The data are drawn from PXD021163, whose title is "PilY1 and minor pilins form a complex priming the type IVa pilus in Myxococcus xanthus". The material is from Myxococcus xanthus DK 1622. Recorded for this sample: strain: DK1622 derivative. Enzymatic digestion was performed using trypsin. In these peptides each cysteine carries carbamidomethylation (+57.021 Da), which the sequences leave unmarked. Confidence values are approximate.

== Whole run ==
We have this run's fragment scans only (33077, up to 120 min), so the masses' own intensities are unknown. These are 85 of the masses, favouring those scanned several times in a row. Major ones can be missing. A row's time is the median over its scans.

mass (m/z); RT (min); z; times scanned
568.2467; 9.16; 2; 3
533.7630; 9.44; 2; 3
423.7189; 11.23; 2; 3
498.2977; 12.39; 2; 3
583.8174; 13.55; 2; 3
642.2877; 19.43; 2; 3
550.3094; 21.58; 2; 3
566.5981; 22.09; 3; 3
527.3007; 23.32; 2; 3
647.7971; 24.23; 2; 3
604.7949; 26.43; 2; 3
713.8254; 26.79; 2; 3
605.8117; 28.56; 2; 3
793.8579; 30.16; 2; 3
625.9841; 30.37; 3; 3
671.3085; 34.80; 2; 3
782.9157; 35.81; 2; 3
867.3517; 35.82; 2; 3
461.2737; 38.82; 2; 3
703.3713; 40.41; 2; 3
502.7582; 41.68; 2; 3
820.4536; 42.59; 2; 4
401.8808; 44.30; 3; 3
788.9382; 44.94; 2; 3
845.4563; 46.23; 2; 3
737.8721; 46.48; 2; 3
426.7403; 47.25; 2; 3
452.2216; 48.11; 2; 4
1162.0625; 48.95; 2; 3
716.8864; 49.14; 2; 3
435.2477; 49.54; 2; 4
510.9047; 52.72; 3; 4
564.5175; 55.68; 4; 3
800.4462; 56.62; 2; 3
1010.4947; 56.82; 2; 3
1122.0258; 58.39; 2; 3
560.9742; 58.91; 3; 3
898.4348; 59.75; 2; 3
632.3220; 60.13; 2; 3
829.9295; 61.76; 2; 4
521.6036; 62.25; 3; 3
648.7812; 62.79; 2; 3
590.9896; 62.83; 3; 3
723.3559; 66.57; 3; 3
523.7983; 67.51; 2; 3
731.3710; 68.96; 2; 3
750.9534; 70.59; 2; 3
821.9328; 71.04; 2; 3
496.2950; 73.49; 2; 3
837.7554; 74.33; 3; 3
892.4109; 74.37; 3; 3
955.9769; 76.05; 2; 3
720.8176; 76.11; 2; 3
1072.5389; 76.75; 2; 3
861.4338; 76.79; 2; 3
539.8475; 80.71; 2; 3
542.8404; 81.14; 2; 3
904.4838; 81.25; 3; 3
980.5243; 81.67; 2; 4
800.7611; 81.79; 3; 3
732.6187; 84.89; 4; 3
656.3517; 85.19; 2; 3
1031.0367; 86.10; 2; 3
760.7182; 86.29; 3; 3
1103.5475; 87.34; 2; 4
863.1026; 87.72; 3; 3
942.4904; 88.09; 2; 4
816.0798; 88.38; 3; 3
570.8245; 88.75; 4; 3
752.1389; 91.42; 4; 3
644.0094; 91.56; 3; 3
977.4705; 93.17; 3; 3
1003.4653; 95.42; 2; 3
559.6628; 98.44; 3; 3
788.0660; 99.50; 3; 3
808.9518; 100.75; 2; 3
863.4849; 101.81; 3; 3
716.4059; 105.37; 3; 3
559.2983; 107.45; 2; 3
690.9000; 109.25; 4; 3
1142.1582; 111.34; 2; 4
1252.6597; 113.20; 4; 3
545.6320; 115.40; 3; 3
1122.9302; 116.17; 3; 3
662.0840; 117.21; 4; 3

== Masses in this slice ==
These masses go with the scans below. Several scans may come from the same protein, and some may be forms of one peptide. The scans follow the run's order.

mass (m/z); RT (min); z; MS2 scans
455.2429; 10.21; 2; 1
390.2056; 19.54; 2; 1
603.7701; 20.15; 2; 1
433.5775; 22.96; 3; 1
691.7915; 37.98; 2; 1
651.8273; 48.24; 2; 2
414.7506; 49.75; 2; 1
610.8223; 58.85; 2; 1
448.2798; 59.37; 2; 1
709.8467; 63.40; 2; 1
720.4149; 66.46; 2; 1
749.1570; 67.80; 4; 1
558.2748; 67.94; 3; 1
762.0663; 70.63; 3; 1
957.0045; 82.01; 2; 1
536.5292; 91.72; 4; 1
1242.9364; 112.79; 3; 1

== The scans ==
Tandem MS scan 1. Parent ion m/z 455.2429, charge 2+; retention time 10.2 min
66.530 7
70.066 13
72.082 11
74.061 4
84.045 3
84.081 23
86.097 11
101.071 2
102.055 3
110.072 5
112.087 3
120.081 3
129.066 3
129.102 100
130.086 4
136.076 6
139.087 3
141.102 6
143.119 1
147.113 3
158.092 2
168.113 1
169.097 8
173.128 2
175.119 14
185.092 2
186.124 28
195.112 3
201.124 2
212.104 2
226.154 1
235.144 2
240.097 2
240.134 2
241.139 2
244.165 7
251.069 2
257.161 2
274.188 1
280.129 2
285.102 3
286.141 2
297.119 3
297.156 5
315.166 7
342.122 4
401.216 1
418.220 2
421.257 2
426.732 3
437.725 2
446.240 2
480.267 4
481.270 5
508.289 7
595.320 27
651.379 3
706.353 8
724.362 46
ID: GKESSFVR [99%]
Peak assignments:
ion	m/z
imm V	72.08
imm E-H2O	84.05
imm K-NH3	84.08
imm E	102.06
imm R-NH3	112.09
imm F	120.08
y1-NH3	158.09
b2-H2O	168.11
b2-NH3	169.10
y1	175.12
b2	186.12
y2-NH3	257.16
y2	274.19
b3-H2O	297.16
b3	315.17
y7-NH3²⁺	418.22
y3	421.26
y7²⁺	426.73
parent-H2O²⁺	446.24
y4	508.29
y5	595.32
y6-H2O	706.35
y6	724.36

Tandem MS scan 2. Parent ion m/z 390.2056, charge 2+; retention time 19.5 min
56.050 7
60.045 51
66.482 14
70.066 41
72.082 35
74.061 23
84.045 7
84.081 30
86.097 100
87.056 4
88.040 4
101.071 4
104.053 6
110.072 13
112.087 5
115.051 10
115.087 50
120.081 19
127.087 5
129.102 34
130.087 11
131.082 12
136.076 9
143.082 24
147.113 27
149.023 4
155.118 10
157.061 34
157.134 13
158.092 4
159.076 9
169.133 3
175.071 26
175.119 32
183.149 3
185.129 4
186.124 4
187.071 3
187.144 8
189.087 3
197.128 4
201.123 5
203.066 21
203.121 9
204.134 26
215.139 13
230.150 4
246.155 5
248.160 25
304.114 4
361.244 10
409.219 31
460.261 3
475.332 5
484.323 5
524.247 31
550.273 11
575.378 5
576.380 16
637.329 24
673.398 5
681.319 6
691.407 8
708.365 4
ID: AALDYAR [99%]
Peak assignments:
ion	m/z
imm L/I	86.10
imm D	88.04
imm R-NH3	112.09
a2	115.09
imm Y	136.08
b2	143.08
y1-NH3	158.09
y1	175.12
y2	246.16
y3	409.22
y4	524.25
y5	637.33
y6	708.37

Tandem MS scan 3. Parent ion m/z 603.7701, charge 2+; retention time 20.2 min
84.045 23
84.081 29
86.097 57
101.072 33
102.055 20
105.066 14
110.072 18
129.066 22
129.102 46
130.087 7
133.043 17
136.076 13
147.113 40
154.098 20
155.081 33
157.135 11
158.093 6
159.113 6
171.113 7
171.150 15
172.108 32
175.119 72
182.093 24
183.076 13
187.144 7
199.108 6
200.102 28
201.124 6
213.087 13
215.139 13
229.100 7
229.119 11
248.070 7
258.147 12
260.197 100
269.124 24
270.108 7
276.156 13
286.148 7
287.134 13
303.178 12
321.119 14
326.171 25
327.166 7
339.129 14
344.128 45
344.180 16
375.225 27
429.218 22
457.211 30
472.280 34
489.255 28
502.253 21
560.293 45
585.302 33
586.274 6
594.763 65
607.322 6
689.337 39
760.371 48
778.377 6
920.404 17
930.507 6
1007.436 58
ID: QASCAEAWQR [99%]
Peak assignments:
ion	m/z
imm E-H2O	84.05
a1	101.07
imm E	102.06
imm C(cam)	133.04
y1-NH3	158.09
a2	172.11
y1	175.12
b2-H2O	182.09
b2-NH3	183.08
b2	200.10
b3-H2O	269.12
b3-NH3	270.11
y2-NH3	286.15
b3	287.13
y2	303.18
y3	489.26
y4	560.29
parent-H2O²⁺	594.76
y5	689.34
y6	760.37
y7	920.40
y8	1007.44

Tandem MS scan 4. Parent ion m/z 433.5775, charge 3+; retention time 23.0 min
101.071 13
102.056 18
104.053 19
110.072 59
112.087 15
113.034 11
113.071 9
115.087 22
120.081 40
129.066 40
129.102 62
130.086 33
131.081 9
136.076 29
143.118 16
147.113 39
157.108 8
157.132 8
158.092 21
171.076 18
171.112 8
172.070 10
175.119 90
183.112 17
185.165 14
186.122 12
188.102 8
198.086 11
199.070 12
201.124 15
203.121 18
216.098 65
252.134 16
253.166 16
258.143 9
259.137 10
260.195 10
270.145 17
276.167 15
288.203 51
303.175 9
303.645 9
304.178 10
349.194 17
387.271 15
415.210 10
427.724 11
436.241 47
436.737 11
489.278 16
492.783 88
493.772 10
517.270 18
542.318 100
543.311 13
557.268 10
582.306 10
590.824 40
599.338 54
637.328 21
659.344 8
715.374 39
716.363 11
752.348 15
ID: TNVLRPENVTR [99%]
Peak assignments:
ion	m/z
imm E	102.06
imm R-NH3	112.09
y1-H2O	157.11
y1-NH3	158.09
y1	175.12
VT-H2O internal	183.11
a2	188.10
b2-H2O	198.09
b2-NH3	199.07
VT internal	201.12
b2	216.10
y2-NH3	259.14
y2	276.17
y7-NH3²⁺	427.72
y7²⁺	436.24
y4	489.28
y8²⁺	492.78
y9²⁺	542.32
y10-NH3²⁺	590.82
y10²⁺	599.34
y6	715.37

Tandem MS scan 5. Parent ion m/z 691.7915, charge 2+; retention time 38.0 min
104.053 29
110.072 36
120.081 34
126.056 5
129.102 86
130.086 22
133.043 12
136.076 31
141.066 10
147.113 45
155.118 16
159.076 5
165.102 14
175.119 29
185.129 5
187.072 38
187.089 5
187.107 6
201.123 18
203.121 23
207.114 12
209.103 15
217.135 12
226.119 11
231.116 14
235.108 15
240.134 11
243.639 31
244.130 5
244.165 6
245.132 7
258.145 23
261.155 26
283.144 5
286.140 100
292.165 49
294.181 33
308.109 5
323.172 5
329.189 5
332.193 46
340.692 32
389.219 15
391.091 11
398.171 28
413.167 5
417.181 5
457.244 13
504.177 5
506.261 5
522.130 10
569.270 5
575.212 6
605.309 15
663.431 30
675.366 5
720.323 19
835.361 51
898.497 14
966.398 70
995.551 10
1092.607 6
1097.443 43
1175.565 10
ID: ADVMMDDCIANK [99%]
Peak assignments:
ion	m/z
imm M	104.05
y1-H2O	129.10
y1-NH3	130.09
imm C(cam)	133.04
y1	147.11
a2	159.08
IA internal	185.13
b2	187.07
VM-CO internal	203.12
VM internal	231.12
y2-NH3	244.13
a3	258.15
y2	261.16
b3	286.14
y3	332.19
DDC internal	391.09
b4	417.18
DDCI internal	504.18
MDDC internal	522.13
y5	605.31
y7	835.36
y8	966.40
y9	1097.44

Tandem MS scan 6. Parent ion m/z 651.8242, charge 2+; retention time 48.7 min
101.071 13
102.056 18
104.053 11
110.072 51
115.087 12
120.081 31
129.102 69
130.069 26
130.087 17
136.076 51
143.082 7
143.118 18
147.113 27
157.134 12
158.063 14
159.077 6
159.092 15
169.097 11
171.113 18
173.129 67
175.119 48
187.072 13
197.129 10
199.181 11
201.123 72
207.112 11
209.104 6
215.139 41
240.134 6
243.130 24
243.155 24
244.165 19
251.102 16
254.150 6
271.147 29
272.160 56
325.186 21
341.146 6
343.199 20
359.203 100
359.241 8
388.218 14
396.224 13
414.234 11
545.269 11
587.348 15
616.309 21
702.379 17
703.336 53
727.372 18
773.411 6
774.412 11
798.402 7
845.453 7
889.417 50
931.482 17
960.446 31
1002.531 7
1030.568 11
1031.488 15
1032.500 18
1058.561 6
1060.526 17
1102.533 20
ID: SLAAAWSAADPSR [99%]
Peak assignments:
ion	m/z
AA-CO internal	115.09
AA internal	143.08
SA internal	159.08
imm W	159.09
a2	173.13
y1	175.12
AD internal	187.07
b2	201.12
a3	244.17
b3-H2O	254.15
b3	272.16
b4-H2O	325.19
b4	343.20
y3	359.20
b5-H2O	396.22
b5	414.23
y5	545.27
y6	616.31
y7	703.34
y8	889.42
y9	960.45
y10	1031.49
y10+i	1032.50
y11	1102.53

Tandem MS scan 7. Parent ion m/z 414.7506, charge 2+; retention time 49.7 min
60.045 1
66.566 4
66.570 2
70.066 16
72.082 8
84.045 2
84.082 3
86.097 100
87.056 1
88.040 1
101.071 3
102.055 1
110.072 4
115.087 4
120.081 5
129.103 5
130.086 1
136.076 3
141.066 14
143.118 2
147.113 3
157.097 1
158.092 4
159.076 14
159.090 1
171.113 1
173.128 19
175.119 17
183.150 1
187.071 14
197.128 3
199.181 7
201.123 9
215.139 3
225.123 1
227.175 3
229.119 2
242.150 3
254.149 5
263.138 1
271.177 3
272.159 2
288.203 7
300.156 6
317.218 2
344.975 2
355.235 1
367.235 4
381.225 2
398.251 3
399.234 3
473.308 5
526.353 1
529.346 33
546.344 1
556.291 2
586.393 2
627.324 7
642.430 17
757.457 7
ID: ADLLQLR [98%]
Peak assignments:
ion	m/z
imm Q-NH3	84.05
imm L/I	86.10
imm D	88.04
imm Q	101.07
y1-NH3	158.09
a2	159.08
y1	175.12
b2	187.07
LL-CO internal	199.18
DL-CO internal	201.12
LL internal	227.18
DL internal	229.12
LQ internal	242.15
y2-NH3	271.18
a3	272.16
y2	288.20
b3	300.16
LLQ internal	355.24
y3-H2O	398.25
y3-NH3	399.23
y4	529.35
y5	642.43
y6	757.46

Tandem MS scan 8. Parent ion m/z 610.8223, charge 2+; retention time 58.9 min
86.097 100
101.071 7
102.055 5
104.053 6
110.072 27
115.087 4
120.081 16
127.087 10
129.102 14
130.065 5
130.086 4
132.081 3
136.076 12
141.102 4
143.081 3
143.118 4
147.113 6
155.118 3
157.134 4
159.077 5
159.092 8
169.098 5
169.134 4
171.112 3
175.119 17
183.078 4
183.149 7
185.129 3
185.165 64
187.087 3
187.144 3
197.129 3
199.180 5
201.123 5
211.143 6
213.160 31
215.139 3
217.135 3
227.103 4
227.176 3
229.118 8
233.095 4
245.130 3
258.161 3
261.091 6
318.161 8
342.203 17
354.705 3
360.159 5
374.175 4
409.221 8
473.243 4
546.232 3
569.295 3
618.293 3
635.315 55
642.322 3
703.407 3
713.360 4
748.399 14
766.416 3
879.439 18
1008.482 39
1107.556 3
ID: LVEMLPEAYR [99%]
Peak assignments:
ion	m/z
imm L/I	86.10
imm E	102.06
imm M	104.05
imm Y	136.08
y1	175.12
LP-CO internal	183.15
a2	185.17
VE-CO internal	201.12
LP internal	211.14
b2	213.16
ML-CO internal	217.14
PE internal	227.10
VE internal	229.12
EM-CO internal	233.10
ML internal	245.13
EM internal	261.09
y5²⁺	318.16
b3	342.20
VEM internal	360.16
EML internal	374.18
y3	409.22
b4	473.24
y5-NH3	618.29
y5	635.32
y6	748.40
y7	879.44
y8	1008.48
y9	1107.56

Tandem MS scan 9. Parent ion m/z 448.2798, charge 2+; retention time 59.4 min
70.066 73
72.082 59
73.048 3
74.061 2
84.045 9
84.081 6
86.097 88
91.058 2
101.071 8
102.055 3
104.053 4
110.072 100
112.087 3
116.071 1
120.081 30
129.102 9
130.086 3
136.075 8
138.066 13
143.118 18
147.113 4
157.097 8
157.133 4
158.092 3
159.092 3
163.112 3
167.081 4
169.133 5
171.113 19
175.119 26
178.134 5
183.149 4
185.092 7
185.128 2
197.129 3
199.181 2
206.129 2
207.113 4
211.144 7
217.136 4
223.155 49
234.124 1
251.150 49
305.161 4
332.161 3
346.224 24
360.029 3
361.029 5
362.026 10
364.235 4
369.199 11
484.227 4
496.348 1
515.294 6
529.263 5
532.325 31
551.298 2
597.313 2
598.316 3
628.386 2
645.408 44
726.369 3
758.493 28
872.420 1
ID: HLLPLFR [99%]
Peak assignments:
ion	m/z
imm P	70.07
imm L/I	86.10
imm H	110.07
imm R-NH3	112.09
imm F	120.08
y1-NH3	158.09
y1	175.12
LP-CO internal	183.15
LP internal	211.14
a2	223.16
b2	251.15
y2-NH3	305.16
b3-H2O	346.22
b3	364.24
y4-NH3	515.29
y4	532.33
y5-NH3	628.39
y5	645.41
y6	758.49

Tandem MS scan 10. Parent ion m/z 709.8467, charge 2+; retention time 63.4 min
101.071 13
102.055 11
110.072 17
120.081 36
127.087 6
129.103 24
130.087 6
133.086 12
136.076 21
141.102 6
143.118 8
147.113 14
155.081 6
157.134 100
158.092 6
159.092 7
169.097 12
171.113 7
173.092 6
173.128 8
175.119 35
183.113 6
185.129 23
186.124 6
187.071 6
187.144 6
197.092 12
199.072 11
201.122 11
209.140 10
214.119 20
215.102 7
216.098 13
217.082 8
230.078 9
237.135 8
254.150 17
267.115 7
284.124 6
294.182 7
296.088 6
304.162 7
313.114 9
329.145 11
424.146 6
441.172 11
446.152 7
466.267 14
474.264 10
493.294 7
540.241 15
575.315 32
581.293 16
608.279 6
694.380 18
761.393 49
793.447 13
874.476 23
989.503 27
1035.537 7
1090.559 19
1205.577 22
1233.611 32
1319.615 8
ID: VNDTDLWTAVER [99%]
Peak assignments:
ion	m/z
imm E	102.06
y1-NH3	158.09
imm W	159.09
y1	175.12
a2	186.12
b2-NH3	197.09
b2	214.12
y2	304.16
b3	329.15
NDTD internal	446.15
y4	474.26
y5	575.32
y6	761.39
y7	874.48
y8	989.50
y9	1090.56
y10	1205.58
y11	1319.62

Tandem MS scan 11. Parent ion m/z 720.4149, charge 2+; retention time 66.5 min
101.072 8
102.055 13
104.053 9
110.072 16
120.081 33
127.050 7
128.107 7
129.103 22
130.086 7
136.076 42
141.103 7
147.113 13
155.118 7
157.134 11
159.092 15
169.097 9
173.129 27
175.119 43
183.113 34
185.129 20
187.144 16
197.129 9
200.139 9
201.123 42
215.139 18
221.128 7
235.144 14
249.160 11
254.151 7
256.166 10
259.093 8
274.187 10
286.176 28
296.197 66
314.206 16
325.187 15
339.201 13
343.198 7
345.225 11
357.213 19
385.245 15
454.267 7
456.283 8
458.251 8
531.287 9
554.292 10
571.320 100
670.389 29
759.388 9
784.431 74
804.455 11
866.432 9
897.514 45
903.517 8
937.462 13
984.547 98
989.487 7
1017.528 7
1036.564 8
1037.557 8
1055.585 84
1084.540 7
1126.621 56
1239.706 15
ID: VTLAASLNVPEAVR [99%]
Peak assignments:
ion	m/z
imm E	102.06
LA-CO internal	157.13
a2	173.13
y1	175.12
b2-H2O	183.11
LA internal	185.13
TL-CO internal	187.14
VP internal	197.13
b2	201.12
TL internal	215.14
y2	274.19
TLA internal	286.18
b3-H2O	296.20
b3	314.21
LAAS internal	343.20
y3	345.23
b4	385.25
b5	456.28
y5-NH3	554.29
y5	571.32
y6	670.39
y7	784.43
y8	897.51
y9	984.55
y10	1055.59
y11	1126.62
y12	1239.71
Probable second peptide in the scan: AALTFAGVDGVTYR (2+), giving b3 256.17, b4 357.21, y8 866.43, y10 1084.54

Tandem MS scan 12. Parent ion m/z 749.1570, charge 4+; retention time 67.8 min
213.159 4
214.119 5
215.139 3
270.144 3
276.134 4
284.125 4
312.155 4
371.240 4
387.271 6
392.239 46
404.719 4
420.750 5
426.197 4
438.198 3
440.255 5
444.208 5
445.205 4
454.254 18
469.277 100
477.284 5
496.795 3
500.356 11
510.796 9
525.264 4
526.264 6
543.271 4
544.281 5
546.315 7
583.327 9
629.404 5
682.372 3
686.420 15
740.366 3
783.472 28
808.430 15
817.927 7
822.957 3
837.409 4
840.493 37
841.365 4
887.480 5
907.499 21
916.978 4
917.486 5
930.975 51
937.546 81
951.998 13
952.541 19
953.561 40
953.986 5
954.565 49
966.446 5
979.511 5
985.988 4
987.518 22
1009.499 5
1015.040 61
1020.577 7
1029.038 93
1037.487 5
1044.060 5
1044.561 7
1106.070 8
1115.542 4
ID: ITRPGGPEVLAEEERPEPVPGPGEILVR [99%]
Peak assignments:
ion	m/z
VL internal	213.16
b2	215.14
GPE internal	284.13
b3	371.24
y3	387.27
y7²⁺	392.24
b8²⁺	404.72
y8²⁺	420.75
PGGPE internal	438.20
b9²⁺	454.25
y9²⁺	469.28
y4	500.36
b10²⁺	510.80
b11²⁺	546.32
y5	629.40
y6	686.42
y7	783.47
b8	808.43
b15²⁺	817.93
y15²⁺	822.96
y8	840.49
y16²⁺	887.48
b9	907.50
b17²⁺	930.98
y9	937.55
y17²⁺	952.00
b18²⁺	979.51
y18²⁺	987.52
b10	1020.58
b19²⁺	1029.04
y19²⁺	1044.06
y19²⁺+i	1044.56
b21²⁺	1106.07

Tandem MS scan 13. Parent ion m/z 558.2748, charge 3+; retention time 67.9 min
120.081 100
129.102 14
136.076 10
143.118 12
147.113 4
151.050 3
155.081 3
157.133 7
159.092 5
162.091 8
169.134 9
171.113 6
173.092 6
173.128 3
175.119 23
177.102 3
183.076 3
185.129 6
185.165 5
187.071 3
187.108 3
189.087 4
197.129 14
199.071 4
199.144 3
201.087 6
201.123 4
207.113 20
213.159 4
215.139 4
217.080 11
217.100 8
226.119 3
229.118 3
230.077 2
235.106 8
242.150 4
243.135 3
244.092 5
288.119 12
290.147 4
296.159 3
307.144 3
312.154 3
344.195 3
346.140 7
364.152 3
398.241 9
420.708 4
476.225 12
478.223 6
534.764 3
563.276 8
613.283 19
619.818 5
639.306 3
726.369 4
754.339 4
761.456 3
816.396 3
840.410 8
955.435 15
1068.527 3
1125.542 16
ID: FSEALGIDNIHWDR [99%]
Peak assignments:
ion	m/z
imm F	120.08
LG-CO internal	143.12
AL-CO internal	157.13
imm W	159.09
LG internal	171.11
EA-CO internal	173.09
y1	175.12
EA-H2O internal	183.08
AL internal	185.13
SE-CO internal	189.09
SE-H2O internal	199.07
EA internal	201.09
ID-CO internal	201.12
a2	207.11
SE internal	217.08
b2-H2O	217.10
ID internal	229.12
DN internal	230.08
b2	235.11
ALG internal	242.15
SEA internal	288.12
y2	290.15
y4²⁺	307.14
b3-H2O	346.14
b3	364.15
y6²⁺	420.71
y3	476.23
y7²⁺	478.22
y8²⁺	534.76
y9²⁺	563.28
y4	613.28
y10²⁺	619.82
y5	726.37
y6	840.41
y7	955.44
y8	1068.53
y9	1125.54

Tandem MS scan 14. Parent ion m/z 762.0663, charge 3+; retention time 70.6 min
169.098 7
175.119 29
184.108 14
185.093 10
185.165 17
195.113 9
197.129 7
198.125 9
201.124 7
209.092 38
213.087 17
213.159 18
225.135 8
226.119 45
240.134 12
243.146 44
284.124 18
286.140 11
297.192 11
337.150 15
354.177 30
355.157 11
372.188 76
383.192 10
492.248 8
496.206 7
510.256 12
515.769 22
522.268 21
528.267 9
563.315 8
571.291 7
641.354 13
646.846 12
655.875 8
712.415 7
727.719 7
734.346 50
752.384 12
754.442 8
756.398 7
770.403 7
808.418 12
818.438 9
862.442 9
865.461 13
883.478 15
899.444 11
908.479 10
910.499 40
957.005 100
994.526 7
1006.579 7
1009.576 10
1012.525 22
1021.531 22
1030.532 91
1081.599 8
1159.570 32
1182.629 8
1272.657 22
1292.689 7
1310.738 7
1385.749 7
ID: NKEPSLTELLEPAKPDFAER [99%]
Peak assignments:
ion	m/z
PA internal	169.10
y1	175.12
PS internal	185.09
SL internal	201.12
PD internal	213.09
b2-H2O	225.14
b2-NH3	226.12
b2	243.15
PAK internal	297.19
b3-H2O	354.18
b3-NH3	355.16
b3	372.19
y9²⁺	515.77
y4	522.27
PSLTE internal	528.27
b10²⁺	563.32
y10-H2O²⁺	571.29
PSLTEL internal	641.35
y6	734.35
b7	770.40
y14²⁺	808.42
y7	862.44
b8	899.44
y16²⁺	908.48
y17²⁺	957.01
b9-H2O	994.53
b9	1012.53
y18²⁺	1021.53
y9	1030.53
y10	1159.57
y11	1272.66
y12	1385.75

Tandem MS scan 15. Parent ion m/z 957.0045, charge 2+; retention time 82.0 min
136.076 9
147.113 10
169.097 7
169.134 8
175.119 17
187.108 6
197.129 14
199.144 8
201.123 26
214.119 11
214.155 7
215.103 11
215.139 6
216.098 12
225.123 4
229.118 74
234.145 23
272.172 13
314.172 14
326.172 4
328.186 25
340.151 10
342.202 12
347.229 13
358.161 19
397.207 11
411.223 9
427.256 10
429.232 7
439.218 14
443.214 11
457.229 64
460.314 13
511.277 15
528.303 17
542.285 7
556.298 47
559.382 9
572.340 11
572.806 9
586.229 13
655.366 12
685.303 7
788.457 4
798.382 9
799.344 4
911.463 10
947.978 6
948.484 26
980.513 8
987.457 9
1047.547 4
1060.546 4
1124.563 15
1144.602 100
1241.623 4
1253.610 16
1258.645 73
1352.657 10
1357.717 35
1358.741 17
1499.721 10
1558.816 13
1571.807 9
ID: VELDVVNPVCNDVLLSK [99%]
Peak assignments:
ion	m/z
y1	147.11
PV-CO internal	169.13
DV-CO internal	187.11
PV internal	197.13
VV internal	199.14
a2	201.12
VN internal	214.12
DV internal	215.10
b2	229.12
y2	234.15
DVV internal	314.17
LDV internal	328.19
ELD-H2O internal	340.15
b3	342.20
y3	347.23
ELD internal	358.16
LDVV internal	427.26
a4	429.23
b4-H2O	439.22
b4	457.23
y4	460.31
a5	528.30
b5	556.30
y5	559.38
y10²⁺	572.81
PVCND internal	586.23
b6	655.37
y7	788.46
y8	948.48
y9	1047.55
y10	1144.60
y11-NH3	1241.62
y11	1258.65
y12	1357.72
y14	1571.81

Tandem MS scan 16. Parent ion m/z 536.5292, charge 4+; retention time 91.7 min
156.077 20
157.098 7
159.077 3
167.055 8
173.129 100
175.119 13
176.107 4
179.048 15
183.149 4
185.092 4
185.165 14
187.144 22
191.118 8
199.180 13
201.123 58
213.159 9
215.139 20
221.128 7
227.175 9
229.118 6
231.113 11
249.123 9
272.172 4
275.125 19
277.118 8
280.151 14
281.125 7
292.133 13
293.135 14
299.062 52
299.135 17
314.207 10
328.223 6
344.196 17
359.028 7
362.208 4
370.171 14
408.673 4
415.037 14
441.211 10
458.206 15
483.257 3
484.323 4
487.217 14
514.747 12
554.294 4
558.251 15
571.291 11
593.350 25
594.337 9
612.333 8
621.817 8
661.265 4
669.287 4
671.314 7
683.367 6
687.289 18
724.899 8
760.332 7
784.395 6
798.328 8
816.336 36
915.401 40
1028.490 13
ID: SILPSNAAFTLIVEEAGHHH [99%]
Peak assignments:
ion	m/z
y1	156.08
PS-CO internal	157.10
a2	173.13
PS internal	185.09
IV-CO internal	185.17
TL-CO internal	187.14
IL-CO internal	199.18
b2	201.12
IV internal	213.16
TL internal	215.14
FT-CO internal	221.13
IL internal	227.18
VE internal	229.12
FT-H2O internal	231.11
FT internal	249.12
y2-H2O	275.13
PSN-H2O internal	281.13
y2	293.14
PSN internal	299.14
b3	314.21
TLI internal	328.22
FTL-H2O internal	344.20
FTL internal	362.21
PSNA internal	370.17
y7²⁺	408.67
PSNAA internal	441.21
y8²⁺	458.21
y4	487.22
y9²⁺	514.75
y5	558.25
y10²⁺	571.29
b6	612.33
y11²⁺	621.82
y6-H2O	669.29
b7	683.37
y6	687.29
y7-H2O	798.33
y7	816.34
y8	915.40
y9	1028.49

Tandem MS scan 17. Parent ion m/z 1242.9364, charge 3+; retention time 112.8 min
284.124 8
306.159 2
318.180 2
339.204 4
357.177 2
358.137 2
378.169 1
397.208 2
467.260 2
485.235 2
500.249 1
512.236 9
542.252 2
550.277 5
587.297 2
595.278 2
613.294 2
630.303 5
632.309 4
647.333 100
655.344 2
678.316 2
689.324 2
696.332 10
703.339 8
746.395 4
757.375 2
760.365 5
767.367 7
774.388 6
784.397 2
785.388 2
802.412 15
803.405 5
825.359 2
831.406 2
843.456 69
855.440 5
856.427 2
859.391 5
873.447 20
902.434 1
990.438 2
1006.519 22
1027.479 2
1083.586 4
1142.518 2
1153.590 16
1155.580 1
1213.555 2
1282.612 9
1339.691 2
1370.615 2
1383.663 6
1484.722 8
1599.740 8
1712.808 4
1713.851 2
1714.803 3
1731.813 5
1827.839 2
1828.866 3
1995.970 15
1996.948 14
ID: FLGGEQAVAPIQQGGDYPADLDTTEFYPVPPFMR [99%]
Peak assignments:
ion	m/z
PAD internal	284.12
y2	306.16
b3	318.18
PIQ internal	339.20
LGGE internal	357.18
QGGD internal	358.14
PADL internal	397.21
PIQQ internal	467.26
PADLD internal	512.24
y4	550.28
y5-NH3	630.30
b6	632.31
y5	647.33
b7	703.34
y6	746.40
b8-H2O	784.40
b8-NH3	785.39
b8	802.41
y7	843.46
b9-H2O	855.44
b9-NH3	856.43
b9	873.45
y8	1006.52
b11	1083.59
y9	1153.59
y10	1282.61
b13	1339.69
y24-NH3²⁺	1370.62
y11	1383.66
y12	1484.72
y13	1599.74
y14	1712.81
b17-H2O	1713.85
b17-NH3	1714.80
b17	1731.81
y15	1827.84
b18	1828.87
y17	1995.97
b20-H2O	1996.95

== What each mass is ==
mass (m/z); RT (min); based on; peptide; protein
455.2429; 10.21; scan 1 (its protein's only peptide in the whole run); GKESSFVR; Orotate phosphoribosyltransferase (Q1D4L4) (rests on one peptide)
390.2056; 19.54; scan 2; AALDYAR; DUF924 domain-containing protein (Q1DEL5)
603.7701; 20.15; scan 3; QASCAEAWQR; Diiron oxygenase (Q1DCS4)
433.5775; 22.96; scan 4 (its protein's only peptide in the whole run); TNVLRPENVTR; Acetyltransferase, GNAT family (Q1D1E1) (rests on one peptide)
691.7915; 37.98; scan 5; ADVMMDDCIANK; Diiron oxygenase (Q1DCS4)
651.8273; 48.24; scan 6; SLAAAWSAADPSR; AB hydrolase-1 domain-containing protein (Q1DE36)
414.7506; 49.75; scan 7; ADLLQLR; NAD(P)H quinone oxidoreductase, PIG3 family (Q1D423)
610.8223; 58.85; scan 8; LVEMLPEAYR; TIGR02265 family protein (Q1CVQ9)
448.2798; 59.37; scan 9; HLLPLFR; NAD(P)H quinone oxidoreductase, PIG3 family (Q1D423)
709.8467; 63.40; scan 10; VNDTDLWTAVER; AB hydrolase-1 domain-containing protein (Q1DE36)
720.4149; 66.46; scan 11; VTLAASLNVPEAVR; AB hydrolase-1 domain-containing protein (Q1DE36)
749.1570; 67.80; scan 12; ITRPGGPEVLAEEERPEPVPGPGEILVR; NAD(P)H quinone oxidoreductase, PIG3 family (Q1D423)
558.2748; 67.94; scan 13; FSEALGIDNIHWDR; Diiron oxygenase (Q1DCS4)
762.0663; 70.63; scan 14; NKEPSLTELLEPAKPDFAER; Diiron oxygenase (Q1DCS4)
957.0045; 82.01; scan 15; VELDVVNPVCNDVLLSK; Diiron oxygenase (Q1DCS4)
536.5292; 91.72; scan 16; SILPSNAAFTLIVEEAGHHH; Lipoprotein (Q1CXB9)
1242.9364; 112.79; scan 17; FLGGEQAVAPIQQGGDYPADLDTTEFYPVPPFMR; TIGR02265 family protein (Q1CVQ9)

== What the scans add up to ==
- Scans 3, 5, 13, 14 and 15: 5 peptides of Diiron oxygenase (MXAN_1292, Q1DCS4). These scans cover residues 58-77, 113-129, 187-196, 296-307 and 322-335 of its 340 residues.
- Scans 6, 10 and 11: 3 peptides of AB hydrolase-1 domain-containing protein (MXAN_0824, Q1DE36). These scans cover residues 30-42, 95-108 and 191-202 of its 257 residues.
- Scans 7, 9 and 12: 3 peptides of NAD(P)H quinone oxidoreductase, PIG3 family (MXAN_4429, Q1D423). These scans cover residues 6-33, 42-48 and 285-291 of its 329 residues.
- Scans 8 and 17: 2 peptides of TIGR02265 family protein (MXAN_7408, Q1CVQ9). These scans cover residues 75-108 and 159-168 of its 236 residues.